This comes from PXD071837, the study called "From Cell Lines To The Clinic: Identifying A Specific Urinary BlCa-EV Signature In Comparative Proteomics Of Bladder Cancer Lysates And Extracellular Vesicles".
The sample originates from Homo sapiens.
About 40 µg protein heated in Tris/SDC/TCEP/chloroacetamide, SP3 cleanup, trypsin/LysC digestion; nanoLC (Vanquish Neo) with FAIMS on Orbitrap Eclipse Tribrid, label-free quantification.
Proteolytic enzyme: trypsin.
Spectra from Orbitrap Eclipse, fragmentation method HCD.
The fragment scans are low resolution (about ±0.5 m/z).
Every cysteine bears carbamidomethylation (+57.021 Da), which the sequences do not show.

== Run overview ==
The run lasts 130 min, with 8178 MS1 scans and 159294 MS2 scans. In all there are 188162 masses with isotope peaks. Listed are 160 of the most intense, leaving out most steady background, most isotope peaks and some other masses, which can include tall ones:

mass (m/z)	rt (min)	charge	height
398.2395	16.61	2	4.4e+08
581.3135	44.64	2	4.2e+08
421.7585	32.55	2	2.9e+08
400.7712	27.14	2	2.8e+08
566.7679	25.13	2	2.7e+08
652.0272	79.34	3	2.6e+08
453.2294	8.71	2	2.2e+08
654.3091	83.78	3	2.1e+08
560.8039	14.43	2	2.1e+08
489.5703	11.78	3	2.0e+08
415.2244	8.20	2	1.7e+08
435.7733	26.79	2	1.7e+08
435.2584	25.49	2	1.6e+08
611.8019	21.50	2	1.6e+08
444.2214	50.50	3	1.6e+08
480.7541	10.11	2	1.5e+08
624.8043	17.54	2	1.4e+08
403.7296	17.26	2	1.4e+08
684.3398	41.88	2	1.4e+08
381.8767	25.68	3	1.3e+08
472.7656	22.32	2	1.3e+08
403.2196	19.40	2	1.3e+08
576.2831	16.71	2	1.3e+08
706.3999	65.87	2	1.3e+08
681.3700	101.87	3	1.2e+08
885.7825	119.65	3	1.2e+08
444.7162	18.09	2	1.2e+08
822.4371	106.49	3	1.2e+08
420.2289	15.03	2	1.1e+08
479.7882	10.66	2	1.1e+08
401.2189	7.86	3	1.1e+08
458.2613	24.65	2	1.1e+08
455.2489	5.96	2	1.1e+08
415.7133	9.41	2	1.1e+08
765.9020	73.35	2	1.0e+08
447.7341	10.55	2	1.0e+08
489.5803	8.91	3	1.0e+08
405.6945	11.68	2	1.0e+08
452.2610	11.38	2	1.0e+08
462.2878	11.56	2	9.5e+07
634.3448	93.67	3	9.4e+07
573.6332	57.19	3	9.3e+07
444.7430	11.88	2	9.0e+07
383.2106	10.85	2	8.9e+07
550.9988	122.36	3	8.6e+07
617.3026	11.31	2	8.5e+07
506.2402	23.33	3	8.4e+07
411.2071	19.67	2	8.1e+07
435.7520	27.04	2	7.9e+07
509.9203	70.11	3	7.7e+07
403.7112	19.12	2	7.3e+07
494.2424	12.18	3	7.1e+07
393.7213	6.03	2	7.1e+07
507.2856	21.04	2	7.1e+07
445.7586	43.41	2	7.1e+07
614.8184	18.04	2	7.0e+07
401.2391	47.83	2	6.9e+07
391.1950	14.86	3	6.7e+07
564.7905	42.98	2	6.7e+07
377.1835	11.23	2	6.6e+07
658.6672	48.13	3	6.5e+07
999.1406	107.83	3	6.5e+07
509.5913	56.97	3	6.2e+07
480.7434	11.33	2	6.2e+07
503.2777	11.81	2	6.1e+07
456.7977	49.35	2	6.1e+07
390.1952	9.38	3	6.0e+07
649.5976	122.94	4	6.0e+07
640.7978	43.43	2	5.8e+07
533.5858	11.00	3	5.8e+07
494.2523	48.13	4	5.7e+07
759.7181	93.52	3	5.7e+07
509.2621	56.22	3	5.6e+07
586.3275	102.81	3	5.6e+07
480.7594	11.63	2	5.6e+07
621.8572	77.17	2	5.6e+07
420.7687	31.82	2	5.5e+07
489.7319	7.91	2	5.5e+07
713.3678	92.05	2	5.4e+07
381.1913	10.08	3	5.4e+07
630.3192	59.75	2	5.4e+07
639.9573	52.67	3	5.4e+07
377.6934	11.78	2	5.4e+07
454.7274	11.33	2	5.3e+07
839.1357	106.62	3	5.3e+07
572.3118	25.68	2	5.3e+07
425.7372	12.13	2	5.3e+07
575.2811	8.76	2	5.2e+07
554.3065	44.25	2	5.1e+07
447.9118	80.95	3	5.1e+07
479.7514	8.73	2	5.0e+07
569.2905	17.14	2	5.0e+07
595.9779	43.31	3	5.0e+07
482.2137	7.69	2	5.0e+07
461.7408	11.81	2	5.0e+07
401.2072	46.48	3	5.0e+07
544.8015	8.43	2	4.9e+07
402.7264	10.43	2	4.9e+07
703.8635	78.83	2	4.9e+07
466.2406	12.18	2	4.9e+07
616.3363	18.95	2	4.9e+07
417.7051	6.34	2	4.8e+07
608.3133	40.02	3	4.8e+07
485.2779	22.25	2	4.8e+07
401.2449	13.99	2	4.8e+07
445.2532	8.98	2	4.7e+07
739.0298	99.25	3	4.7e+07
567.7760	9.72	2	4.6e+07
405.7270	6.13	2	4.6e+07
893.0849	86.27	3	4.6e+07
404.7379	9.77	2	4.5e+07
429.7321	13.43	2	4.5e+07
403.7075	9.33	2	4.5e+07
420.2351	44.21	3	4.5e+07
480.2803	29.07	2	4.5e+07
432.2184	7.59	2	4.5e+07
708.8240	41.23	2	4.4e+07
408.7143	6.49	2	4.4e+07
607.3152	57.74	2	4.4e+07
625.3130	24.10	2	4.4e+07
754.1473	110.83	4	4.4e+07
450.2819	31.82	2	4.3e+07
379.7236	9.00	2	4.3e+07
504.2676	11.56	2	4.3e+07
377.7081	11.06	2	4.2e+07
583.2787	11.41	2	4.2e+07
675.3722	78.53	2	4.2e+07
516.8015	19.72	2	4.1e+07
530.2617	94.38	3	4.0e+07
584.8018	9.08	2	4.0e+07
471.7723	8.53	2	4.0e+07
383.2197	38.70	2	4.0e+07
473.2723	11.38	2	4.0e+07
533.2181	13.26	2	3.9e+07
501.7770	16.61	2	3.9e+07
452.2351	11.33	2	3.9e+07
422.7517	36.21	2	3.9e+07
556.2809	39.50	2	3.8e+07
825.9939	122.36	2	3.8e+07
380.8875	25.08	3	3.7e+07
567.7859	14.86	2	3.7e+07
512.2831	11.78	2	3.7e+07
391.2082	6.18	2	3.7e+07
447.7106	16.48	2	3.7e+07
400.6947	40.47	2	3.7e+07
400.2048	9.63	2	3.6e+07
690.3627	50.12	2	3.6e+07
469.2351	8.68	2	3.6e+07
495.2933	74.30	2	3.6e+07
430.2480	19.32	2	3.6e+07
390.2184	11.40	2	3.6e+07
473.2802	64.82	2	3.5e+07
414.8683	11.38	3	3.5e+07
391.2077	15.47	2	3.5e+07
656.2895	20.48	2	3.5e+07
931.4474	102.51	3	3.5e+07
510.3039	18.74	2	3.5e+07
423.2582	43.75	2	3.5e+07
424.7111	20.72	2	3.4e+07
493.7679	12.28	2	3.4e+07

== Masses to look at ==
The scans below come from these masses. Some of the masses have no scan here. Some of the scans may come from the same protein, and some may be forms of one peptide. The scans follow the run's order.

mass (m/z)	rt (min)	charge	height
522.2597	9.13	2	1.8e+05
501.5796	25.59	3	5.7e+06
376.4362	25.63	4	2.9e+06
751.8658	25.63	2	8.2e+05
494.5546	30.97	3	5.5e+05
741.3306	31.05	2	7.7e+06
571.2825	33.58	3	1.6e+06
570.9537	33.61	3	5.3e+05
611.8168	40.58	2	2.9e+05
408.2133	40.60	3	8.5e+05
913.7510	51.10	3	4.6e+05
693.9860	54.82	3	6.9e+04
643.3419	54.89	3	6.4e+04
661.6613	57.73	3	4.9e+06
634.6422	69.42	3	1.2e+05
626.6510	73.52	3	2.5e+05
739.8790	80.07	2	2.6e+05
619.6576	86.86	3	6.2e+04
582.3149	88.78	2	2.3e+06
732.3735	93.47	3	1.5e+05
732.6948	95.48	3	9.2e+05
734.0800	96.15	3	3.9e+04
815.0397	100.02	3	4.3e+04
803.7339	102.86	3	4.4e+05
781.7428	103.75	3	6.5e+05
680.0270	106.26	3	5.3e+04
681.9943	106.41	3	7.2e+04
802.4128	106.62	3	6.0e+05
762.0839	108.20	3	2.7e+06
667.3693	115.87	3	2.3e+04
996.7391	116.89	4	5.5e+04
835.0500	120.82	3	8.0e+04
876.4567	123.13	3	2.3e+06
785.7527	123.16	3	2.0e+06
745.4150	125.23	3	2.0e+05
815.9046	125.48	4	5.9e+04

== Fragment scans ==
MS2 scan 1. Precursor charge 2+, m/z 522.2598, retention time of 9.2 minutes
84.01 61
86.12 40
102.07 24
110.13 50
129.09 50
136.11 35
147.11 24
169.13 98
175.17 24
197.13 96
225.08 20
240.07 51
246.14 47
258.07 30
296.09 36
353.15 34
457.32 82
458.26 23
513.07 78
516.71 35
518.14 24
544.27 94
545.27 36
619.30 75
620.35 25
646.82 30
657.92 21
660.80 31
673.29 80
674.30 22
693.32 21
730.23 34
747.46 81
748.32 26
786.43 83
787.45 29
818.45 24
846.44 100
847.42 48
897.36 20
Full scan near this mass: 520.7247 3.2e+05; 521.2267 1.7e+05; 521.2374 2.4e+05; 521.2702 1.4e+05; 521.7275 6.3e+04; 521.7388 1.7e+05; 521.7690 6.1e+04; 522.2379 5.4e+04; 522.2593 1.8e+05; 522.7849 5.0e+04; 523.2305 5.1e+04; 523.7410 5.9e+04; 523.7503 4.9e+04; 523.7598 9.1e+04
Candidates, best first:
1. EQLESPQGR (prob. 99%)
Fragment assignments:
L/I immonium	86.12
a_1+	102.07
y_1+	175.17
b_2-H2O+	240.07
b_2+	258.07
b_3-H2O+	353.15
y_4+	457.32
y_4+ M+1	458.26
parent-H2O++	513.07
y_5+	544.27
y_5+ M+1	545.27
y_6+	673.29
y_6+ M+1	674.30
y_7+	786.43
y_7+ M+1	787.45
y_8-NH3+	897.36

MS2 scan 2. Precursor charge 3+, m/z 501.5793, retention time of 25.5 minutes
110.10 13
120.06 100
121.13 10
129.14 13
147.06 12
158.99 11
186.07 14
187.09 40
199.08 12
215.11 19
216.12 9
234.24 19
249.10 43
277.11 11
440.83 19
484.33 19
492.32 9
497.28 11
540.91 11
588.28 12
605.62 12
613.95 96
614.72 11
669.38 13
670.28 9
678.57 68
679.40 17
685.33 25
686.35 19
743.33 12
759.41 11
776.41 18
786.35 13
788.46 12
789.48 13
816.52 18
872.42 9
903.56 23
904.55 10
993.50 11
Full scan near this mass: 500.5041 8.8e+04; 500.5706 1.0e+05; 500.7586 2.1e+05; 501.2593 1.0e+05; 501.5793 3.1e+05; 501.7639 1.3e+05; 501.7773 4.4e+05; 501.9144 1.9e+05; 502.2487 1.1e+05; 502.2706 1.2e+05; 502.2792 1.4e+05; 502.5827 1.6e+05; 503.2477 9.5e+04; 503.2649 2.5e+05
Candidates, best first:
1. LDTPATSDPLSEEK (prob. 85%)
Fragment assignments:
y_1-H2O+	129.14
y_1+	147.06
b_9-H2O++	440.83
y_4+	492.32
b_10-H2O++	497.28
b_11-H2O++	540.91
y_5-NH3+	588.28
b_12++	613.95
b_13++	678.57
y_6-NH3+	685.33
b_10-H2O+	993.50

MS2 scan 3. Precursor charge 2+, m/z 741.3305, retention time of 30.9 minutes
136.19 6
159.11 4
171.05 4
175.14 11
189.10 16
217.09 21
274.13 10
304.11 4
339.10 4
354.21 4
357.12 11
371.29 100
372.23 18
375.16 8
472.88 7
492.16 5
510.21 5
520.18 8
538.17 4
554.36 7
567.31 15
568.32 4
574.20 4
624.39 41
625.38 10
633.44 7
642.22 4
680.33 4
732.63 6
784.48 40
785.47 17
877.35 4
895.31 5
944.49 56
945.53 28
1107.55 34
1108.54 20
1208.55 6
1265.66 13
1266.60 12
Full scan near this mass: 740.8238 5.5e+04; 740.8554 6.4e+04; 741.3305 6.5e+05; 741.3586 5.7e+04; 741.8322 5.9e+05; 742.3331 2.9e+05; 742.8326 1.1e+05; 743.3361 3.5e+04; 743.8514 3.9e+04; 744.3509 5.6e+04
Candidates, best first:
1. SEGTYCCGPVPVR (prob. 99%)
Fragment assignments:
Y immonium	136.19
y_1+	175.14
a_2+	189.10
b_2+	217.09
b_3+ or y_2+	274.13
y_3-NH3+	354.21
b_4-H2O+	357.12
y_3+	371.29
y_3+ M+1	372.23
b_4+	375.16
y_8++	472.88
a_5+	510.21
b_5-H2O+	520.18
b_5+	538.17
y_9++	554.36
y_5+	567.31
y_5+ M+1	568.32
y_6+	624.39
y_6+ M+1	625.38
y_11++	633.44
b_6-H2O+	680.33
y_7+	784.48
y_7+ M+1	785.47
y_8+	944.49
y_8+ M+1	945.53
y_9+	1107.55
y_9+ M+1	1108.54
y_11+	1265.66
y_11+ M+1	1266.60

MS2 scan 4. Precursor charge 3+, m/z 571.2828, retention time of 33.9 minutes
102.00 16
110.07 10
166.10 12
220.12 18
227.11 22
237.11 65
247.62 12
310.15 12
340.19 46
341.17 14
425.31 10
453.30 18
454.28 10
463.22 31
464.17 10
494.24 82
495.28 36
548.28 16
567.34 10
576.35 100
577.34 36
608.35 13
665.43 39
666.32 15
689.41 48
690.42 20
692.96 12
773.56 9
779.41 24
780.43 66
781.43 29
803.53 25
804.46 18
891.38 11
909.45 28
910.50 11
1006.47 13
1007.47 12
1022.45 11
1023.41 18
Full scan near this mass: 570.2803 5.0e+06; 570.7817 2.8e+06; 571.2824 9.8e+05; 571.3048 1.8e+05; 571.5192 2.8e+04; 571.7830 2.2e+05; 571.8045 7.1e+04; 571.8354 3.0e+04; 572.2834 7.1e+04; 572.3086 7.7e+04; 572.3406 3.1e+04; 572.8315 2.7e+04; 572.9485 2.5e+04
Candidates, best first:
1. VHPEIINEN[Deamidated]GNPSYK (prob. 95%)
Fragment assignments:
H immonium	110.07
b_2+	237.11
y_4++	247.62
y_2+	310.15
b_4+	463.22
b_4+ M+1	464.17
y_4+	494.24
y_4+ M+1	495.28
b_5+	576.35
b_5+ M+1	577.34
y_5+	608.35
y_6+	665.43
y_6+ M+1	666.32
b_6+	689.41
b_6+ M+1	690.42
b_13-H2O++	692.96
y_7+	780.43
y_7+ M+1	781.43
b_7+	803.53
y_8-H2O+	891.38
y_8+	909.45
y_8+ M+1	910.50
y_9-NH3+	1006.47
y_9+	1023.41

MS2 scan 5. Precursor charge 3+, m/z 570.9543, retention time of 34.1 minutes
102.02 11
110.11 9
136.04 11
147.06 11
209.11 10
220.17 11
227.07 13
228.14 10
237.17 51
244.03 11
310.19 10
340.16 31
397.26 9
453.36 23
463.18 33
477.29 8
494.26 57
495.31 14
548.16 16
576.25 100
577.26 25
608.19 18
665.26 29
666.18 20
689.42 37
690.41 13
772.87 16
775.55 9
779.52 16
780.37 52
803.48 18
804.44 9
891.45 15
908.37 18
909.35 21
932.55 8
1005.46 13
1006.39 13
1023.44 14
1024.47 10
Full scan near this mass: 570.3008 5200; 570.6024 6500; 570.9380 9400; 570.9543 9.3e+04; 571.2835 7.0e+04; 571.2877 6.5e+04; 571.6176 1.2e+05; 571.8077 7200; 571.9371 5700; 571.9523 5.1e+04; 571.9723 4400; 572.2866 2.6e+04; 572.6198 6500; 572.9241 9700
Relative to scan 4, the neutral mass is about 0.99 Da lighter. Shared peaks include that scan's b_2+, b_4+, b_5+, b_7+, y_2+, y_4+, y_5+ and y_6+.
Candidates, best first:
1. VHPEIINENGNPSYK (prob. 99%)
Fragment assignments:
H immonium	110.11
Y immonium	136.04
y_1+	147.06
a_2+	209.11
b_2+	237.17
y_2+	310.19
y_3+	397.26
b_4+	463.18
y_4-NH3+	477.29
y_4+	494.26
y_4+ M+1	495.31
b_5+	576.25
b_5+ M+1	577.26
y_5+	608.19
y_6+	665.26
b_6+ or y_12++	689.42
b_7+	803.48
b_7+ M+1	804.44
y_8+	908.37
b_8+	932.55

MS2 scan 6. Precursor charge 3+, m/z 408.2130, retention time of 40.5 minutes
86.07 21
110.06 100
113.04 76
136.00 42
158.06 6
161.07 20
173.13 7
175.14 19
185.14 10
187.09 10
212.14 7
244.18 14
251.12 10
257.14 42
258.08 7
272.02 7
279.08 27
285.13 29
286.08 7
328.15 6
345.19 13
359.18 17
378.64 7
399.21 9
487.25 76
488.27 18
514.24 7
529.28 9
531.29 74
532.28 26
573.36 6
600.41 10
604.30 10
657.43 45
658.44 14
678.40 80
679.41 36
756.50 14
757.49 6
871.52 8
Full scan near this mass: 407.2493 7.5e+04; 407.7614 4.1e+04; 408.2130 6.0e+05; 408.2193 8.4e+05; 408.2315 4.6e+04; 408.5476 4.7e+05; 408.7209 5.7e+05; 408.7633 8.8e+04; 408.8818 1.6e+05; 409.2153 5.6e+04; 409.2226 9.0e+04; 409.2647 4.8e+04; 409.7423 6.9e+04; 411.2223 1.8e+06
Candidates, best first:
1. GMYDVGLPSRK (prob. 90%)
Fragment assignments:
L/I immonium	86.07
Y immonium	136.00
a_2+	161.07
y_4++	244.18
y_2-H2O+	285.13
y_7++	378.64
y_4+	487.25
y_4+ M+1	488.27
y_5+	600.41
y_6+	657.43
y_6+ M+1	658.44
y_7+	756.50
y_7+ M+1	757.49
y_8+	871.52

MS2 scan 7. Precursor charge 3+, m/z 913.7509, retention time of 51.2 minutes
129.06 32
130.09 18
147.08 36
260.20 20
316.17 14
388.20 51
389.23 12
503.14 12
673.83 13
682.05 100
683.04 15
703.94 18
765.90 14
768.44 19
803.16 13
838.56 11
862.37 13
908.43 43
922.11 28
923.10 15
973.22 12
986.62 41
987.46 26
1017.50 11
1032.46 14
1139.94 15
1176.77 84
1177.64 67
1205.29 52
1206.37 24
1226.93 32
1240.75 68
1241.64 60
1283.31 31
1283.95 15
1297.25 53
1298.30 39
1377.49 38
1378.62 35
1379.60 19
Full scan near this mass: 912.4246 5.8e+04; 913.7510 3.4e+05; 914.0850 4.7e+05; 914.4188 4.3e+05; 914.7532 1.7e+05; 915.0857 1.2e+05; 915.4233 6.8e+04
Candidates, best first:
1. [Acetyl]-AMAEGERTECAEPPRDEPPADGALK (prob. 90%)
Fragment assignments:
y_1-H2O+	129.06
y_1+	147.08
y_2+	260.20
b_3+	316.17
y_4+	388.20
y_4+ M+1	389.23
y_5+	503.14
y_13++	682.05
y_19+++	703.94
y_21+++	765.90
y_8+	768.44
y_16++	862.37
b_16++	922.11
b_17++	986.62
b_9+	1017.50
b_21++	1176.77
b_22++	1205.29
b_23++	1240.75
b_24++	1297.25
b_12+	1377.49
b_12+ M+1	1378.62

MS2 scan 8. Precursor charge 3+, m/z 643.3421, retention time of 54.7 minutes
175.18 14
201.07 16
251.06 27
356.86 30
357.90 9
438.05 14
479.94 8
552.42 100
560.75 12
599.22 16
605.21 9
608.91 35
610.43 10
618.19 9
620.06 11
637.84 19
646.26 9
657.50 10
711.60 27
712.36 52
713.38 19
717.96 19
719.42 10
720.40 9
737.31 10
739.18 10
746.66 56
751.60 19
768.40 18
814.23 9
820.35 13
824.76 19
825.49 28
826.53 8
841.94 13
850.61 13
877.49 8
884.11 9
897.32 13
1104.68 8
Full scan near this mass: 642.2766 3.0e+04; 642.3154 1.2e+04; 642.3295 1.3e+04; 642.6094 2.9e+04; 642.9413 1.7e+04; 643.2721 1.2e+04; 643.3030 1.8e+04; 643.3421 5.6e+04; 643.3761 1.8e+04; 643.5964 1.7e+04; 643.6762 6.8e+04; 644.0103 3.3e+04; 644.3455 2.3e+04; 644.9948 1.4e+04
Candidates, best first:
1. RRFETANLDIPPANASR (prob. 90%)
Fragment assignments:
y_1+	175.18
y_7++	356.86
b_9++	552.42
b_10++	608.91
y_12++	620.06
b_11++	657.50
y_7+	712.36
y_7+ M+1	713.38
y_8+	825.49
y_8+ M+1	826.53
b_16++ or y_16-H2O++	877.49

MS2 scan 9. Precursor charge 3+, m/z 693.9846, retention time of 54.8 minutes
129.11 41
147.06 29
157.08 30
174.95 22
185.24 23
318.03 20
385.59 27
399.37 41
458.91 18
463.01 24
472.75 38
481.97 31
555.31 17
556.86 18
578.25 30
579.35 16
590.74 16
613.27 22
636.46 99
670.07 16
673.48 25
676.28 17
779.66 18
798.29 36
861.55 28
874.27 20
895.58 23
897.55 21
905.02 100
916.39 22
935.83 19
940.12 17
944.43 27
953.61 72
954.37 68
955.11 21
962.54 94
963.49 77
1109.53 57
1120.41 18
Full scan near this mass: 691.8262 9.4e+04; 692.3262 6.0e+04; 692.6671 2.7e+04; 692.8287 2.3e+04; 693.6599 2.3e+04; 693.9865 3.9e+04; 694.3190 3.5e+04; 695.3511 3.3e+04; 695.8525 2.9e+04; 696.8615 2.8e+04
Candidates, best first:
1. SSPSTENMHFPSSISSQTR (prob. 90%)
Fragment assignments:
a_2+	147.06
b_2-H2O+ or y_1-H2O+	157.08
b_2+ or y_1+	174.95
y_9++	481.97
y_10++	555.31
y_5+	578.25
y_6-H2O+	673.48
y_15++	861.55
y_16++	905.02
y_17++ or b_18++	953.61
y_9+	962.54
y_10+	1109.53

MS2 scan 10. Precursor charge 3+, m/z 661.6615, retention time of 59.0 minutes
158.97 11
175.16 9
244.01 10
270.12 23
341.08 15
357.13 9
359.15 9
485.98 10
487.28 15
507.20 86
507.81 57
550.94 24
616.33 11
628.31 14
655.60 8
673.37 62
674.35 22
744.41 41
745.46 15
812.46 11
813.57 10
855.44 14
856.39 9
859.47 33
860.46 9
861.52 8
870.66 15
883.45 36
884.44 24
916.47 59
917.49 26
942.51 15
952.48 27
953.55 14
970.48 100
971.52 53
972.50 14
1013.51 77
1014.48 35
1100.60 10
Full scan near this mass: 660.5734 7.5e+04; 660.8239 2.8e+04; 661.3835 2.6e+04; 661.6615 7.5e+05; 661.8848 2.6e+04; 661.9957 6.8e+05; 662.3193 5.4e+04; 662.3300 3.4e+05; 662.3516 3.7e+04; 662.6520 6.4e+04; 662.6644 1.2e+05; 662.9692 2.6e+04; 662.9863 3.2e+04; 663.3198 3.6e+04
Candidates, best first:
1. GWLRDPSASPGDAGEQAIR (prob. 99%)
Fragment assignments:
W immonium	158.97
y_1+	175.16
b_2+ or y_4++	244.01
y_2-H2O+	270.12
b_3+	357.13
y_3+	359.15
b_9++	485.98
y_4+	487.28
y_10++	507.20
y_11++	550.94
y_5+	616.33
b_5+	628.31
y_6+	673.37
y_6+ M+1	674.35
y_7+	744.41
y_7+ M+1	745.46
b_7+	812.46
a_8+	855.44
y_8+	859.47
y_8+ M+1	860.46
y_17++	870.66
b_8+	883.45
b_8+ M+1	884.44
y_9+	916.47
y_9+ M+1	917.49
b_9-H2O+	952.48
b_9-H2O+ M+1	953.55
b_9+	970.48
b_9+ M+1	971.52
y_10+	1013.51
y_10+ M+1	1014.48
y_11+	1100.60

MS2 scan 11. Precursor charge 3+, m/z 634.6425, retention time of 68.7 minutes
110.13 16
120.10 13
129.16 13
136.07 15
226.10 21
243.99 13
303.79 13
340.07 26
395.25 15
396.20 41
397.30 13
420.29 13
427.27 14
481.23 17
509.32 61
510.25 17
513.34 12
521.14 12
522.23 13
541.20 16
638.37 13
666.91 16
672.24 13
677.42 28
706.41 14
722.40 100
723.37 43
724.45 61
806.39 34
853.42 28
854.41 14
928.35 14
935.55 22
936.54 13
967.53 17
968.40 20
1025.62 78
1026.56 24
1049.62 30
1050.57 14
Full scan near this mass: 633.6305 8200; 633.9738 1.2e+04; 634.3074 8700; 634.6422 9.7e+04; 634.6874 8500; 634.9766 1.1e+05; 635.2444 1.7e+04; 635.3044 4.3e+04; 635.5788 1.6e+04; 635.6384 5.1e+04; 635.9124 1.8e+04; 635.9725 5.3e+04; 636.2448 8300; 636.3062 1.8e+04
Candidates, best first:
1. LPQGLPAEENMSNTCLK (prob. 99%)
Fragment assignments:
y_1-H2O+	129.16
b_4+	396.20
b_4+ M+1	397.30
y_3+	420.29
y_7++	427.27
b_5+	509.32
b_5+ M+1	510.25
b_7+	677.42
y_6+	722.40
y_6+ M+1	723.37
b_8+	806.39
y_7+	853.42
y_7+ M+1	854.41
b_9+	935.55
b_9+ M+1	936.54
y_8+	967.53
b_10+	1049.62
b_10+ M+1	1050.57

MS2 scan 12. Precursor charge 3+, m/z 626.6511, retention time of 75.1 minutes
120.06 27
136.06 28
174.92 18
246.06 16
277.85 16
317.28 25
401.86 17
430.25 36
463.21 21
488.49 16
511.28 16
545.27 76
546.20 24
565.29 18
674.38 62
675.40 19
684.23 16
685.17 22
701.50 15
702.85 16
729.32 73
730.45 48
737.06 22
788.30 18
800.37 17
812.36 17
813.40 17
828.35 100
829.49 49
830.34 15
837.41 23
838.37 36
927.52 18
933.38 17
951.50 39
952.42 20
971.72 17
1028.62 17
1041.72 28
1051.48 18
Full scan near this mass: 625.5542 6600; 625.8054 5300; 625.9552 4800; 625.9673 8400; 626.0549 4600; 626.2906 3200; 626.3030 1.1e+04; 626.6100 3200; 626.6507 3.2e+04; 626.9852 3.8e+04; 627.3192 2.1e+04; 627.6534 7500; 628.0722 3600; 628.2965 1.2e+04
Candidates, best first:
1. ENRESLVVNYEDLAAR (prob. 99%)
Fragment assignments:
Y immonium	136.06
y_2+	246.06
y_3+	317.28
y_4+	430.25
b_4-H2O+	511.28
y_5+	545.27
y_5+ M+1	546.20
y_6+	674.38
b_6+	729.32
b_7+	828.35
b_7+ M+1	829.49
y_7+	837.41
b_8+	927.52
y_8+	951.50
y_8+ M+1	952.42

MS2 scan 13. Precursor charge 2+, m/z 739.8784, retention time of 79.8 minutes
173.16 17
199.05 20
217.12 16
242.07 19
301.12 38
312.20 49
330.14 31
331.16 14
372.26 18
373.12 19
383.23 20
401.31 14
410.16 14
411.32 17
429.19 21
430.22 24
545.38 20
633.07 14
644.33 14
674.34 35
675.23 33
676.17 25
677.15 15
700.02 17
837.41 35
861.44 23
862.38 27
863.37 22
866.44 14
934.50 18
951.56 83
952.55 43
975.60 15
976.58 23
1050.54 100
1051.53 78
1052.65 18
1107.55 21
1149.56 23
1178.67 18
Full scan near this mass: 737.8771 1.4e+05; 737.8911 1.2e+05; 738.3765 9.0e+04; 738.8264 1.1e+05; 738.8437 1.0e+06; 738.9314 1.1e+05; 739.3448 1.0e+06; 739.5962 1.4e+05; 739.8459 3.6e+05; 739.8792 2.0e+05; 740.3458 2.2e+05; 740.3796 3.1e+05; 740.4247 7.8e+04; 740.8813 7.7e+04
Against scan 12, the neutral mass is about 399.19 Da lighter. Shared peaks include that scan's y_4+, y_5+, y_6+, y_7+ and y_8+. Shifted by that mass: scan 12's b_6+ to 330.14 (b_3+ here), b_7+ to 429.19 (b_4+ here).
Candidates, best first:
1. ESLVVNYEDLAAR (prob. 99%)
Fragment assignments:
b_2-H2O+	199.05
b_2+	217.12
b_3-H2O+	312.20
b_3+	330.14
a_4+	401.31
y_7-H2O++	410.16
b_4-H2O+	411.32
b_4+	429.19
y_4+	430.22
y_5+	545.38
y_6+	674.34
y_7+	837.41
b_8+	934.50
y_8+	951.56
y_8+ M+1	952.55
y_9+	1050.54
y_9+ M+1	1051.53
y_10+	1149.56

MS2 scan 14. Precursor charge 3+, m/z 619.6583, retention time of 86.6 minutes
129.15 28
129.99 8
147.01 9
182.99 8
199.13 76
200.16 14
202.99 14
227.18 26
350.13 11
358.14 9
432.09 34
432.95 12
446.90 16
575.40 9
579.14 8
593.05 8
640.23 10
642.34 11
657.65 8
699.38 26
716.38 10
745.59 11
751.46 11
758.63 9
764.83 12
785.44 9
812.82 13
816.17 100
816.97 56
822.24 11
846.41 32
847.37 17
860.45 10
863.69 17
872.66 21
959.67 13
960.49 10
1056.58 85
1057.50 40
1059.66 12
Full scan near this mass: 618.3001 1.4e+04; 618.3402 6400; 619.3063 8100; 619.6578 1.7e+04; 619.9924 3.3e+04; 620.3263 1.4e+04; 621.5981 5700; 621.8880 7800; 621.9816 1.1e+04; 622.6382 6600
Candidates, best first:
1. ILSDEDKPLFGPLPCR (prob. 99%)
Fragment assignments:
a_2+	199.13
b_2+	227.18
y_6++	350.13
y_3+	432.09
y_3+ M+1	432.95
y_10++	593.05
y_5+	642.34
y_6+	699.38
y_14++	816.17
y_7+	846.41
y_7+ M+1	847.37
y_15++	872.66
y_9+	1056.58
y_9+ M+1	1057.50

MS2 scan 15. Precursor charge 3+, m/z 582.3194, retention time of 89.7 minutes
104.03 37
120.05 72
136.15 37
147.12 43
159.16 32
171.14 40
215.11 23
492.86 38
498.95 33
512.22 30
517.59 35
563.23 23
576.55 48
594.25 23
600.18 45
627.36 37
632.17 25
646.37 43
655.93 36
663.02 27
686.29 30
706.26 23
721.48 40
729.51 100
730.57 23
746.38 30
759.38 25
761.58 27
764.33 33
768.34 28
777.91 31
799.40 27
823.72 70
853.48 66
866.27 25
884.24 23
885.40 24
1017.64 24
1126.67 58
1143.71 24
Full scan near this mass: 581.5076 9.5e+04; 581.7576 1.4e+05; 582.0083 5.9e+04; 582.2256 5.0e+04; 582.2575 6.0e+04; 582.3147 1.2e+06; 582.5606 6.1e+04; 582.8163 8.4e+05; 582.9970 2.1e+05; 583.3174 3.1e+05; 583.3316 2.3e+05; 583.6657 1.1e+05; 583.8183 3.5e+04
Candidates, best first:
1. VGMFALELQRPPASTK (prob. 99%)
Fragment assignments:
M immonium	104.03
F immonium	120.05
y_1+	147.12
parent-H2O+++	576.55
y_6+	600.18
y_12++	655.93
b_13++	706.26
y_13++	729.51
y_15++	823.72
y_10+	1126.67

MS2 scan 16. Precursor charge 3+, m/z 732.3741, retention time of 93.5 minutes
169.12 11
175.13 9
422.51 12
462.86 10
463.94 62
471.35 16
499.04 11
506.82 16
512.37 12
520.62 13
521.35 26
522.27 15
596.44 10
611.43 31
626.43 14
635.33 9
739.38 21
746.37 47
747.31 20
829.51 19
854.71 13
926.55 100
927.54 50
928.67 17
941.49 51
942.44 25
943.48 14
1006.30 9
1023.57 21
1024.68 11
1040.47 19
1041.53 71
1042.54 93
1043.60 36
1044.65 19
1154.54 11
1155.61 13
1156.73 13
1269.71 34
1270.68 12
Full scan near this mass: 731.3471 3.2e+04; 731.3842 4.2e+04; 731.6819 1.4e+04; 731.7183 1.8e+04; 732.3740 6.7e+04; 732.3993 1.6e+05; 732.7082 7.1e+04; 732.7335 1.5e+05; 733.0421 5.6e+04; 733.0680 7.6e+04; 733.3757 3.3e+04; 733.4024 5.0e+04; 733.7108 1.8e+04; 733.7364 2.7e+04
Candidates, best first:
1. CNLHMNGNVITSDQPILLR (prob. 90%)
Fragment assignments:
y_1+	175.13
b_8++ or y_8++	471.35
b_9++	520.62
y_5+	611.43
y_6+	739.38
y_8+	941.49
y_8+ M+1	942.44
b_9+	1040.47
y_9+	1042.54
y_9+ M+1	1043.60
y_10+	1155.61

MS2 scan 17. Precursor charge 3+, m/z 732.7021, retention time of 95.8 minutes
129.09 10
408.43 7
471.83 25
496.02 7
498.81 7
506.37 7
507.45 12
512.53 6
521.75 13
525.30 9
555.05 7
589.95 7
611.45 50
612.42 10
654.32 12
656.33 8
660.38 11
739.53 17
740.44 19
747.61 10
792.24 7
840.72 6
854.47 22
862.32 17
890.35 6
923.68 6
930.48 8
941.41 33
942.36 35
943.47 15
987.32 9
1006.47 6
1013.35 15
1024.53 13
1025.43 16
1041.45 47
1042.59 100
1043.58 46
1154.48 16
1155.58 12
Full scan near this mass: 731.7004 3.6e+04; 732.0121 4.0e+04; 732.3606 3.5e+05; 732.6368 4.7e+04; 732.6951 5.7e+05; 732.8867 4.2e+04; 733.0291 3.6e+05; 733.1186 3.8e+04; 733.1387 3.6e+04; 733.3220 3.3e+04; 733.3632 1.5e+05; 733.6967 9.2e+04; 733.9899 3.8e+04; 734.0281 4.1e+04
Against scan 16, the neutral mass is about 0.98 Da heavier. The peaks in common include scan 16's y_5+, y_6+, y_8+ and y_9+.
Candidates, best first:
1. CNLHMN[Deamidated]GNVITSDQPILLR (prob. 75%)
2. CNLHMNGN[Deamidated]VITSDQPILLR (prob. 25%)
Fragment assignments (best match):
b_8++	471.83
b_4+	525.30
y_5+	611.45
y_5+ M+1	612.42
b_5+	656.33
y_6+	739.53
y_7+	854.47
y_8+	941.41
b_8+	942.36
b_8+ M+1	943.47
y_9-H2O+	1024.53
b_9+	1041.45
y_9+	1042.59
y_9+ M+1	1043.58
b_10+	1154.48

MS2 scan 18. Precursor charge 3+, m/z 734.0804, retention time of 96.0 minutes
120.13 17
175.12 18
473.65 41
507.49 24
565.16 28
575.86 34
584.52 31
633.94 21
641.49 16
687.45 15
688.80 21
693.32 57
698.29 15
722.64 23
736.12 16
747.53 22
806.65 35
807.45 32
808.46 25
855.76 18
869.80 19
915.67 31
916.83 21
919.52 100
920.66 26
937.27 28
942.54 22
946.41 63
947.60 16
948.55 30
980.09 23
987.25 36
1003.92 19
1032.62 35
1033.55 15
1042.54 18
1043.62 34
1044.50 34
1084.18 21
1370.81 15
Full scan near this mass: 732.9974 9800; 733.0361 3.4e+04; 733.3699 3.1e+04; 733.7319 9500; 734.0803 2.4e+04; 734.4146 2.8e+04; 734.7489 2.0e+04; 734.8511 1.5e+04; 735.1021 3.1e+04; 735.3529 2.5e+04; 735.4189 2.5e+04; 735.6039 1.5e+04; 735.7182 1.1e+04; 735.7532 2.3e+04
Candidates, best first: no confident match

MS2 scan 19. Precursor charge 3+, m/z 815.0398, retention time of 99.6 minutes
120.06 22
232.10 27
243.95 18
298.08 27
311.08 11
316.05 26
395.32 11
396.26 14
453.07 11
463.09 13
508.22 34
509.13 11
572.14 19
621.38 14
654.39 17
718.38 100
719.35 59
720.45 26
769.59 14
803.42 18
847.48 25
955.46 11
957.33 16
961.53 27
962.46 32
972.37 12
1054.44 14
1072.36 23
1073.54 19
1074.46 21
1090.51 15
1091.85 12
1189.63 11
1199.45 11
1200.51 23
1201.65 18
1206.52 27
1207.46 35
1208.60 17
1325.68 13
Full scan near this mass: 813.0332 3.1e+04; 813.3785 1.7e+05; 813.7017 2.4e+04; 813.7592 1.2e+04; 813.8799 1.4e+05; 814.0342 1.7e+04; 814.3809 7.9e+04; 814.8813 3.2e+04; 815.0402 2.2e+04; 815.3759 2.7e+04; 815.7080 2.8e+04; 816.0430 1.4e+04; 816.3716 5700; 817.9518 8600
Candidates, best first:
1. MYRDTFYDNFENEPILYGR (prob. 99%)
Fragment assignments:
F immonium	120.06
y_2+	232.10
y_5++	311.08
y_4+	508.22
y_4+ M+1	509.13
y_5+	621.38
y_6+	718.38
y_6+ M+1	719.35
y_7+	847.48
y_8+	961.53
y_9+	1090.51
b_9+	1206.52

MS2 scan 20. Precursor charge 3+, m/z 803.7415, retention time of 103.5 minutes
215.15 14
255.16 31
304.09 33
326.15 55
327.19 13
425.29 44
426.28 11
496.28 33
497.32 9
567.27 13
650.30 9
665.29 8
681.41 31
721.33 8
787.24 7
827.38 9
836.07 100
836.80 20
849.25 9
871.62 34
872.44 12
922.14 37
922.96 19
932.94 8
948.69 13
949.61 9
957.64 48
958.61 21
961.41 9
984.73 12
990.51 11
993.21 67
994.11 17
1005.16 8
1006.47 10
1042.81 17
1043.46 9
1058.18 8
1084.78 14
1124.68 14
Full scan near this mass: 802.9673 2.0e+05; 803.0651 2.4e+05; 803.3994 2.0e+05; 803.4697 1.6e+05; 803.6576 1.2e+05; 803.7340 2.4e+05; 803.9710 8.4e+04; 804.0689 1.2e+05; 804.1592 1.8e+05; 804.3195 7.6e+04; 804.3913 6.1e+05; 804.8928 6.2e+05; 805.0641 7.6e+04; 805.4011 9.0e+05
Candidates, best first:
1. [Formyl]-LLAVAATAPPDAPNREEVFDER (prob. 90%)
Fragment assignments:
b_2+	255.16
y_2+	304.09
b_3+	326.15
b_4+	425.29
b_4+ M+1	426.28
b_5+	496.28
b_5+ M+1	497.32
b_6+	567.27
b_7-H2O+	650.30
y_5+	665.29
y_11++	681.41
b_8-H2O+	721.33
y_13++	787.24
y_14-NH3++ or y_14-H2O++	827.38
y_14++	836.07
y_15++	871.62
y_16++	922.14
y_17++	957.64
y_18++	993.21
y_19++	1042.81

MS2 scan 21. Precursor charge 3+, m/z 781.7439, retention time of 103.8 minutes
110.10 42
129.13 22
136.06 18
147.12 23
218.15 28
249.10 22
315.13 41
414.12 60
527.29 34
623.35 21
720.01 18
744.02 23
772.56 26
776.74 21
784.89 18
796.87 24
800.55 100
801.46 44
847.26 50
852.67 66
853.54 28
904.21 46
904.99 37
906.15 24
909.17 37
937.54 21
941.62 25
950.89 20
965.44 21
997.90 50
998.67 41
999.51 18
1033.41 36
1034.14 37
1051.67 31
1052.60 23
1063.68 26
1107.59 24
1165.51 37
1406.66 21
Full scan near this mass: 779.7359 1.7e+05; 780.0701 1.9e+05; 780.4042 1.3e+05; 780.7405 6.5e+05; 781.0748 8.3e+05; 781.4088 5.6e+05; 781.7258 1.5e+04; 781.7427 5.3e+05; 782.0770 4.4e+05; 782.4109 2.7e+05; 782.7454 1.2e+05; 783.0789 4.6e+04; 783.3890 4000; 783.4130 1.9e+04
Candidates, best first:
1. [Formyl]-DGNVLLHEMQIQHPTASLIAK (prob. 65%)
Fragment assignments:
H immonium	110.10
y_1-H2O+	129.13
y_1+	147.12
y_2+	218.15
b_3+	315.13
b_4+	414.12
b_5+	527.29
b_6-NH3+	623.35
b_13++	772.56
y_8+	800.55
y_8+ M+1	801.46
y_15++	852.67
y_16++	909.17
y_9+	937.54
b_17-H2O++	941.62
b_17++	950.89
y_17++	965.44
b_19++	1063.68
b_10+	1165.51
b_12+	1406.66

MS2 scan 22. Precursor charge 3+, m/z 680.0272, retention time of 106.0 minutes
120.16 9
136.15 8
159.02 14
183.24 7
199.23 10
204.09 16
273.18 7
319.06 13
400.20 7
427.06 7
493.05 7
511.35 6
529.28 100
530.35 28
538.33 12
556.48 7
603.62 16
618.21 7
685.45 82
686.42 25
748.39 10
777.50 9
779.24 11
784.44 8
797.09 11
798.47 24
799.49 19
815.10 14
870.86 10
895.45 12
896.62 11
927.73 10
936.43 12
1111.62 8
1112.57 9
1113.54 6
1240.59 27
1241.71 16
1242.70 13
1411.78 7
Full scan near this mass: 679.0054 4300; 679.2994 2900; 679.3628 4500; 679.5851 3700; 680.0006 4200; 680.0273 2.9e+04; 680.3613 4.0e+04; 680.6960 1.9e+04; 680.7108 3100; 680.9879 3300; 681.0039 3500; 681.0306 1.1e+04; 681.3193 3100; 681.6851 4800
Candidates, best first:
1. WITHPLFSEELGVPIDGK (prob. 99%)
Fragment assignments:
F immonium	120.16
W immonium	159.02
y_2+	204.09
y_3+	319.06
y_8++	400.20
y_5-H2O+	511.35
y_5+	529.28
y_5+ M+1	530.35
b_4+	538.33
b_9++	556.48
y_7+	685.45
y_7+ M+1	686.42
b_6+	748.39
y_8+	798.47
b_7+	895.45
b_9+	1111.62
b_10+	1240.59
b_10+ M+1	1241.71

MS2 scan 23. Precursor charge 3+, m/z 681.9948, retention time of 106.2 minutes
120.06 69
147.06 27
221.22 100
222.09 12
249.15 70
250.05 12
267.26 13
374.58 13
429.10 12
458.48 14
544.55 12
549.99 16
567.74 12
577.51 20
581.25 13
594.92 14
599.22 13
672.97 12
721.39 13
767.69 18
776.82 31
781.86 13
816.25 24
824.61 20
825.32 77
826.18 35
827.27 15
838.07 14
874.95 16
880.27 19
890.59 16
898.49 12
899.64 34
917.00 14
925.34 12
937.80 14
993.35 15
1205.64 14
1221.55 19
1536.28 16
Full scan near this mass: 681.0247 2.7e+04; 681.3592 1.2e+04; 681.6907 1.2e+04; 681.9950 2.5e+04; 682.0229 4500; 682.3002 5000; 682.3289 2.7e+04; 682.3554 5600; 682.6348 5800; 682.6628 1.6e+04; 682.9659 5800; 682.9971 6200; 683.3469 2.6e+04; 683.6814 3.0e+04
Candidates, best first:
1. TFFPNSEFLHSCVMSLK (prob. 90%)
Fragment assignments:
F immonium	120.06
y_1+	147.06
a_2+	221.22
b_2+	249.15
y_5+	577.51
y_13++	776.82
y_7+	824.61
y_14++	825.32
y_15++	898.49
y_10+	1221.55

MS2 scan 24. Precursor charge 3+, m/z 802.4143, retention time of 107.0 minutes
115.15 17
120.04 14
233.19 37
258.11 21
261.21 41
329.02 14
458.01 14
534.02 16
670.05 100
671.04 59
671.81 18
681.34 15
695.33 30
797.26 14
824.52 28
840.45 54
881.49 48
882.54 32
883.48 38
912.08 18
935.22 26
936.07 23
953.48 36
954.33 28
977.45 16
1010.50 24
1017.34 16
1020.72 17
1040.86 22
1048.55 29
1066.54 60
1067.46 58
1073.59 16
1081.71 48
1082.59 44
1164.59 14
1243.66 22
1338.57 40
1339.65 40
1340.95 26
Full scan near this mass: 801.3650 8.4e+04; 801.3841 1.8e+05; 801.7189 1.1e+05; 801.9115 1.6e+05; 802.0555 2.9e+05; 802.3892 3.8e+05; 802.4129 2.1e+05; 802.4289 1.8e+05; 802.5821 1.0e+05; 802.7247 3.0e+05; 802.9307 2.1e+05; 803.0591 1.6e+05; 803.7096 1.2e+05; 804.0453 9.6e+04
Candidates, best first:
1. DANGRPDAVVAKEAWENHRLR at M+1 (prob. 85%)
Fragment assignments:
b_5++	258.11
b_11++	534.02
y_10++	670.05
y_5+	695.33
b_8+	797.26
y_6+	824.52
y_14++	840.45
b_10-H2O+	977.45
y_7+	1010.50
b_11-H2O+	1048.55
b_11+	1066.54
y_8+	1081.71
y_10+	1338.57
y_10+ M+1	1339.65

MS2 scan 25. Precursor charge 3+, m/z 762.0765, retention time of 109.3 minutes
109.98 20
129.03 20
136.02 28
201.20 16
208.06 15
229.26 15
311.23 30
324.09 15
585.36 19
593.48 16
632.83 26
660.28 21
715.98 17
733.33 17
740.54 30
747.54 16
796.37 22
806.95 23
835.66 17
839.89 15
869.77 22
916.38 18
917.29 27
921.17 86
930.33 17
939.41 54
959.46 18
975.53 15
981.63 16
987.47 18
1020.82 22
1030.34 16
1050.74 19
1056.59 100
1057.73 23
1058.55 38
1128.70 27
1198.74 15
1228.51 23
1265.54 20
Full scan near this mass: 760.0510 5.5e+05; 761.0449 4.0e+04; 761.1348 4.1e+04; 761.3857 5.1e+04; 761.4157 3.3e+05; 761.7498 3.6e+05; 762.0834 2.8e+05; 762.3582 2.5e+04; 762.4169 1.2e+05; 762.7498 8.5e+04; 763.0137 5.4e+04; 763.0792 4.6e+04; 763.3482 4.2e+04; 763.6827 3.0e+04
Candidates, best first:
1. EELRDCLVAAAPYGGPIALLR (prob. 90%)
Fragment assignments:
Y immonium	136.02
y_3++	201.20
y_5+	585.36
y_8+	796.37
b_7+	916.38
y_9+	959.46
a_8+	987.47
y_10+	1056.59
y_10+ M+1	1057.73
a_9+	1058.55
y_12+	1198.74
b_11+	1228.51

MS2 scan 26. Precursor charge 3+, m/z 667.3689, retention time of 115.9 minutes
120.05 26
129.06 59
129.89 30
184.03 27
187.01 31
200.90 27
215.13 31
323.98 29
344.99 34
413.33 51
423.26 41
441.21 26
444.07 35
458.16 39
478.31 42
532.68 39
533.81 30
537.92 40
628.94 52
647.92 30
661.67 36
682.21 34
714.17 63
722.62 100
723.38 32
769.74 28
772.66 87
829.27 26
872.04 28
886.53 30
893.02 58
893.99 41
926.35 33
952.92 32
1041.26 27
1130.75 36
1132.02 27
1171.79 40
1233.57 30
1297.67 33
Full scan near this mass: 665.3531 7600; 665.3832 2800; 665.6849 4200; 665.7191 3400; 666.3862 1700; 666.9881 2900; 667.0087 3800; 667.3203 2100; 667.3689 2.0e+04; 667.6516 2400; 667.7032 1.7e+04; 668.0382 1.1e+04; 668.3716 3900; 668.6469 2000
Candidates, best first:
1. TNELVLSLEDDERLLLK (prob. 90%)
Fragment assignments:
y_1-H2O+	129.06
b_3+	344.99
b_4-NH3+	441.21
b_4+	458.16
parent-H2O+++	661.67
y_12++	722.62
y_7+	886.53
y_15++	893.02
y_9+	1130.75

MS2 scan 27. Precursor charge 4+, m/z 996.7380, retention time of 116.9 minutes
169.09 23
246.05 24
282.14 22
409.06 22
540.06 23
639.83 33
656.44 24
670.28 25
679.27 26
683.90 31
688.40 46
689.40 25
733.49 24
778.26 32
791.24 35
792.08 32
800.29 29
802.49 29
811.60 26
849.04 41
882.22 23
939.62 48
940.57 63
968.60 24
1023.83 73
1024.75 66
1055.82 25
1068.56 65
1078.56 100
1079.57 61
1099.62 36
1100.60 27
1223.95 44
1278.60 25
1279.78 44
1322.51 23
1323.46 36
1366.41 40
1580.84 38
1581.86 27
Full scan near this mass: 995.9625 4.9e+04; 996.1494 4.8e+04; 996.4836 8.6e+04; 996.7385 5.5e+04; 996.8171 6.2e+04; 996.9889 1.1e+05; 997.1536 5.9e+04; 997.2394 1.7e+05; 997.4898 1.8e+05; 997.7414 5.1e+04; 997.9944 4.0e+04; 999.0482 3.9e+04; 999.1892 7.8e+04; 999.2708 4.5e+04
Candidates, best first:
1. VTVQMEPSDSYEVLSCIPAPSLPYNQPGICYTLVR (prob. 60%)
Fragment assignments:
b_3-H2O+	282.14
y_9++	540.06
b_6-H2O+	670.28
b_12++	683.90
b_6+	688.40
b_6+ M+1	689.40
b_13++ or y_12-H2O++	733.49
y_13++	791.24
y_6+	811.60
y_16++	939.62
y_18++	1023.83
y_9+	1078.56
y_9+ M+1	1079.57
b_12+	1366.41
y_13+	1580.84
y_13+ M+1	1581.86

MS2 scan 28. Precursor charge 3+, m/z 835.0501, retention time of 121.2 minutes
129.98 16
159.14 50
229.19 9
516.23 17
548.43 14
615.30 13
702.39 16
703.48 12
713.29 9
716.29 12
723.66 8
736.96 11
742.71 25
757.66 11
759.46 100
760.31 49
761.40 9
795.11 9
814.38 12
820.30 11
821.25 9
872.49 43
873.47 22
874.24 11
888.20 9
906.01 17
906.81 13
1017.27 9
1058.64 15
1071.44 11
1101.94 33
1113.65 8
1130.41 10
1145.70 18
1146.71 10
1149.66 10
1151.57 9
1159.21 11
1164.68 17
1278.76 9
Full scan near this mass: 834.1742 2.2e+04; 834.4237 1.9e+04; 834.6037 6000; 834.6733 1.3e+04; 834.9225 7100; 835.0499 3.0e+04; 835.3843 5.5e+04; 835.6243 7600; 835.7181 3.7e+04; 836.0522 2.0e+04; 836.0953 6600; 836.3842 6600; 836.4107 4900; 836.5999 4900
Candidates, best first:
1. WDNNYGDGVSPMSWIGSVDILR plus a sodium ion in place of a proton (+21.982 Da), site not determined (prob. 90%)
Fragment assignments:
W immonium	159.14
y_4+	516.23
y_5+	615.30
y_6+	702.39
b_13++	723.66
y_7+	759.46
y_7+ M+1	760.31
y_8+	872.49
y_8+ M+1	873.47
y_17++	906.01
y_9+	1058.64
y_20++	1101.94
b_10+	1130.41
y_10+	1145.70
y_10+ M+1	1146.71
y_21++	1159.21

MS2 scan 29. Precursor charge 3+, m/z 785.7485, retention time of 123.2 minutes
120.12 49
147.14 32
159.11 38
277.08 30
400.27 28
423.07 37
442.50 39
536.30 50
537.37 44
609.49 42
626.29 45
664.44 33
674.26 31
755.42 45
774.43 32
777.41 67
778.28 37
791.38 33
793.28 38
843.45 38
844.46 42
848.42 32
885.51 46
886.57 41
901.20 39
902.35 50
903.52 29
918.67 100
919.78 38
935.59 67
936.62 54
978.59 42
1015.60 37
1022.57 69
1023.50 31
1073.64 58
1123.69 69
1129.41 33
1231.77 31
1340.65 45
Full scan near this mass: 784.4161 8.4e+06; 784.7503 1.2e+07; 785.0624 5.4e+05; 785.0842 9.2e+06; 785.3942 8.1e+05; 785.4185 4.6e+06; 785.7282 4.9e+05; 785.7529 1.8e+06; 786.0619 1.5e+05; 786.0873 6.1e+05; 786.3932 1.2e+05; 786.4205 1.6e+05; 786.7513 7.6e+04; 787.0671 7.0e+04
Candidates, best first:
1. QLASLLFELGCTSSALQIFEK (prob. 99%)
Fragment assignments:
F immonium	120.12
y_1+	147.14
b_4+	400.27
y_3+	423.07
y_4+	536.30
b_6+	626.29
y_5+	664.44
b_7-H2O+	755.42
y_6+	777.41
y_6+ M+1	778.28
y_7+	848.42
b_8+	902.35
b_8+ M+1	903.52
y_8+	935.59
y_17++	978.59
b_9+	1015.60
y_9+	1022.57
y_9+ M+1	1023.50
y_10+	1123.69
y_12+	1340.65

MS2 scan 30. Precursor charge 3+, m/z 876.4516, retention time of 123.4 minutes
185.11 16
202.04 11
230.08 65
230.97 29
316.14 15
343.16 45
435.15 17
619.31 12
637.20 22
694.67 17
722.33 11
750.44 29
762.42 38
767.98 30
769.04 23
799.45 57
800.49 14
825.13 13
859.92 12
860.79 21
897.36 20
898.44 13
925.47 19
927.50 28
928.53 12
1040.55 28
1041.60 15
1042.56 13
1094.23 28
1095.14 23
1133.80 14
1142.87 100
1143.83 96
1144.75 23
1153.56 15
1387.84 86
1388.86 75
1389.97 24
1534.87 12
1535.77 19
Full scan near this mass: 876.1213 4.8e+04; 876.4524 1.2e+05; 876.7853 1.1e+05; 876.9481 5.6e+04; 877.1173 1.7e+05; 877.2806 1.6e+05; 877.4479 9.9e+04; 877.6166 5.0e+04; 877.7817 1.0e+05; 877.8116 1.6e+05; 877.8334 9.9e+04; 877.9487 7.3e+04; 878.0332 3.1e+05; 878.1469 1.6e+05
Candidates, best first:
1. NDIPSSYMALFPHLLQPVLWER at M+1 (prob. 75%)
Fragment assignments:
a_2+	202.04
b_2+	230.08
b_3+	343.16
y_11++	694.67
y_19+++	762.42
y_12++	767.98
y_6+	799.45
y_6+ M+1	800.49
y_14++	859.92
y_15++	925.47
y_7+	927.50
y_7+ M+1	928.53
y_8+	1040.55
y_8+ M+1	1041.60
y_18++	1094.23
y_19-H2O++	1133.80
y_19++	1142.87
y_11+	1387.84
y_11+ M+1	1388.86
y_12+	1534.87

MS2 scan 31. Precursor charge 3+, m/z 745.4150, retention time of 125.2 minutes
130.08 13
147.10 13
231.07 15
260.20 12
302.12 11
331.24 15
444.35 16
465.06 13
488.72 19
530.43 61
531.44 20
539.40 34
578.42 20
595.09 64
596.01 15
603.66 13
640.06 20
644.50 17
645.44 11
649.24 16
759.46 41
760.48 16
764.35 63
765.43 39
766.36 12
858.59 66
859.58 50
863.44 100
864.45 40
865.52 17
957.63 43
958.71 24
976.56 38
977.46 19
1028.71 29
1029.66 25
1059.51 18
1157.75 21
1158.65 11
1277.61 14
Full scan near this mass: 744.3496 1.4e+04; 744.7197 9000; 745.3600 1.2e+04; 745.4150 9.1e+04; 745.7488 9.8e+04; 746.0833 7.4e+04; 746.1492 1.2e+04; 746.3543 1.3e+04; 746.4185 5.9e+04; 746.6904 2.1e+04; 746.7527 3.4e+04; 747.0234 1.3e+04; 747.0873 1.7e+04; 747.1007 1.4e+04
Candidates, best first:
1. [Formyl]-VHAELADVLTEAVVDSILAIK (prob. 50%)
Fragment assignments:
y_1-NH3+	130.08
y_1+	147.10
y_2+	260.20
y_3+	331.24
y_4+	444.35
b_9++	488.72
b_10-H2O++	530.43
b_10++ or y_5-H2O+	539.40
b_5+	578.42
b_11-H2O++	595.09
b_11++	603.66
y_6+	644.50
b_6+	649.24
y_7+	759.46
y_7+ M+1	760.48
b_7+	764.35
b_7+ M+1	765.43
y_8+	858.59
b_8+	863.44
b_8+ M+1	864.45
y_9+	957.63
y_9+ M+1	958.71
b_9+	976.56
b_9+ M+1	977.46
y_10+	1028.71
b_10-H2O+	1059.51
y_11+	1157.75
y_11+ M+1	1158.65
b_12+	1277.61

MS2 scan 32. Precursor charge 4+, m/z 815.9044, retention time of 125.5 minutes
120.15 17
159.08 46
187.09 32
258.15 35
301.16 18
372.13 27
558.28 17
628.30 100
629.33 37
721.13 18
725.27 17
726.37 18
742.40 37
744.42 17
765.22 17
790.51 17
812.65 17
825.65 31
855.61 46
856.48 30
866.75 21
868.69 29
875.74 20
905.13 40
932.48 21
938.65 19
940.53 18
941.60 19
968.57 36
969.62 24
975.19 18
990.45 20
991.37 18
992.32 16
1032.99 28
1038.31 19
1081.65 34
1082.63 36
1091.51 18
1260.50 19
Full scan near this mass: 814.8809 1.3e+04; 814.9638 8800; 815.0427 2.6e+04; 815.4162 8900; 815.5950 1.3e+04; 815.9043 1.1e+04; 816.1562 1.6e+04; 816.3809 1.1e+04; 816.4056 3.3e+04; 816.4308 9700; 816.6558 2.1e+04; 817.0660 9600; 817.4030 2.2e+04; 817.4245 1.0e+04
Candidates, best first: unidentified

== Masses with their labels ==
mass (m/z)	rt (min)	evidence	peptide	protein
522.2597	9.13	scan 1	EQLESPQGR	DUS2
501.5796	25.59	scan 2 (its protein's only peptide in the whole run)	LDTPATSDPLSEEK	RNF10 (rests on one peptide)
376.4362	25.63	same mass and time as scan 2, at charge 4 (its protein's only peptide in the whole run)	LDTPATSDPLSEEK	RNF10 (rests on one peptide)
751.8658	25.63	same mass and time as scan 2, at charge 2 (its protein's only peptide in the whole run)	LDTPATSDPLSEEK	RNF10 (rests on one peptide)
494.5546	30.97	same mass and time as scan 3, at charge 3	SEGTYCCGPVPVR	TGM2
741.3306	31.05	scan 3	SEGTYCCGPVPVR	TGM2
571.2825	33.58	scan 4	VHPEIINEN[Deamidated]GNPSYK	TXNDC12
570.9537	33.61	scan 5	VHPEIINENGNPSYK	TXNDC12
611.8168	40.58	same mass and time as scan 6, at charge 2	GMYDVGLPSRK	UAP1
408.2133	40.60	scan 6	GMYDVGLPSRK	UAP1
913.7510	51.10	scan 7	[Acetyl]-AMAEGERTECAEPPRDEPPADGALK	PPP5C
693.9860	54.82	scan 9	SSPSTENMHFPSSISSQTR	DENND4A
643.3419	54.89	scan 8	RRFETANLDIPPANASR	RBM12
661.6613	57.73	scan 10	GWLRDPSASPGDAGEQAIR	VCL
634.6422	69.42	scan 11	LPQGLPAEENMSNTCLK	MRPL30
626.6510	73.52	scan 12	ENRESLVVNYEDLAAR	MCM2
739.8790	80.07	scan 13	ESLVVNYEDLAAR	MCM2
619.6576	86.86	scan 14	ILSDEDKPLFGPLPCR	UBR2
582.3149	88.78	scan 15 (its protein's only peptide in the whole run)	VGMFALELQRPPASTK	ZSWIM8 (rests on one peptide)
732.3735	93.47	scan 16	CNLHMNGNVITSDQPILLR	POLDIP3
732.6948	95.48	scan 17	CNLHMN[Deamidated]GNVITSDQPILLR (site uncertain)	POLDIP3
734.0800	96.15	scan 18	unlabelled	-
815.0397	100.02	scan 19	MYRDTFYDNFENEPILYGR	APOBEC3B (or a close relative)
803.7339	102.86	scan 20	[Formyl]-LLAVAATAPPDAPNREEVFDER	VCL
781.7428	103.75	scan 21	[Formyl]-DGNVLLHEMQIQHPTASLIAK (uncertain)	CCT6A, if the peptide is right
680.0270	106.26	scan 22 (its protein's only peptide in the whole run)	WITHPLFSEELGVPIDGK	PUS10 (rests on one peptide)
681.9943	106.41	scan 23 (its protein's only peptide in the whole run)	TFFPNSEFLHSCVMSLK	ABRAXAS1 (rests on one peptide)
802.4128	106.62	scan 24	DANGRPDAVVAKEAWENHRLR at M+1	USP4
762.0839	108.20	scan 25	EELRDCLVAAAPYGGPIALLR	VPS16
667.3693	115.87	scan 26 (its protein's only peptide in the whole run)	TNELVLSLEDDERLLLK	C2orf76 (rests on one peptide)
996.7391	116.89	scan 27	VTVQMEPSDSYEVLSCIPAPSLPYNQPGICYTLVR (uncertain)	COPG2, if the peptide is right
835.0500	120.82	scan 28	WDNNYGDGVSPMSWIGSVDILR + a sodium ion in place of a proton (+21.982 Da) (site open)	TGM2
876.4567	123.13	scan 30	NDIPSSYMALFPHLLQPVLWER at M+1 (uncertain)	CSE1L, if the peptide is right
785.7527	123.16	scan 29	QLASLLFELGCTSSALQIFEK	TTC27
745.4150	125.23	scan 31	[Formyl]-VHAELADVLTEAVVDSILAIK (uncertain)	CCT6A, if the peptide is right
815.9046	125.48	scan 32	unlabelled	-

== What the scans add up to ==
- Scans 3 and 28: 2 peptides of Protein-glutamine gamma-glutamyltransferase 2 (TGM2, P21980). These scans cover residues 241-262 and 365-377 of its 687 residues.
- Scans 10 and 20: 2 peptides of Vinculin (VCL, P18206). These scans cover residues 282-300 and 608-629 of its 1134 residues.
- Scans 12 and 13: 2 peptides of DNA replication licensing factor MCM2 (MCM2, P49736). These scans cover residues 225-240 of its 904 residues.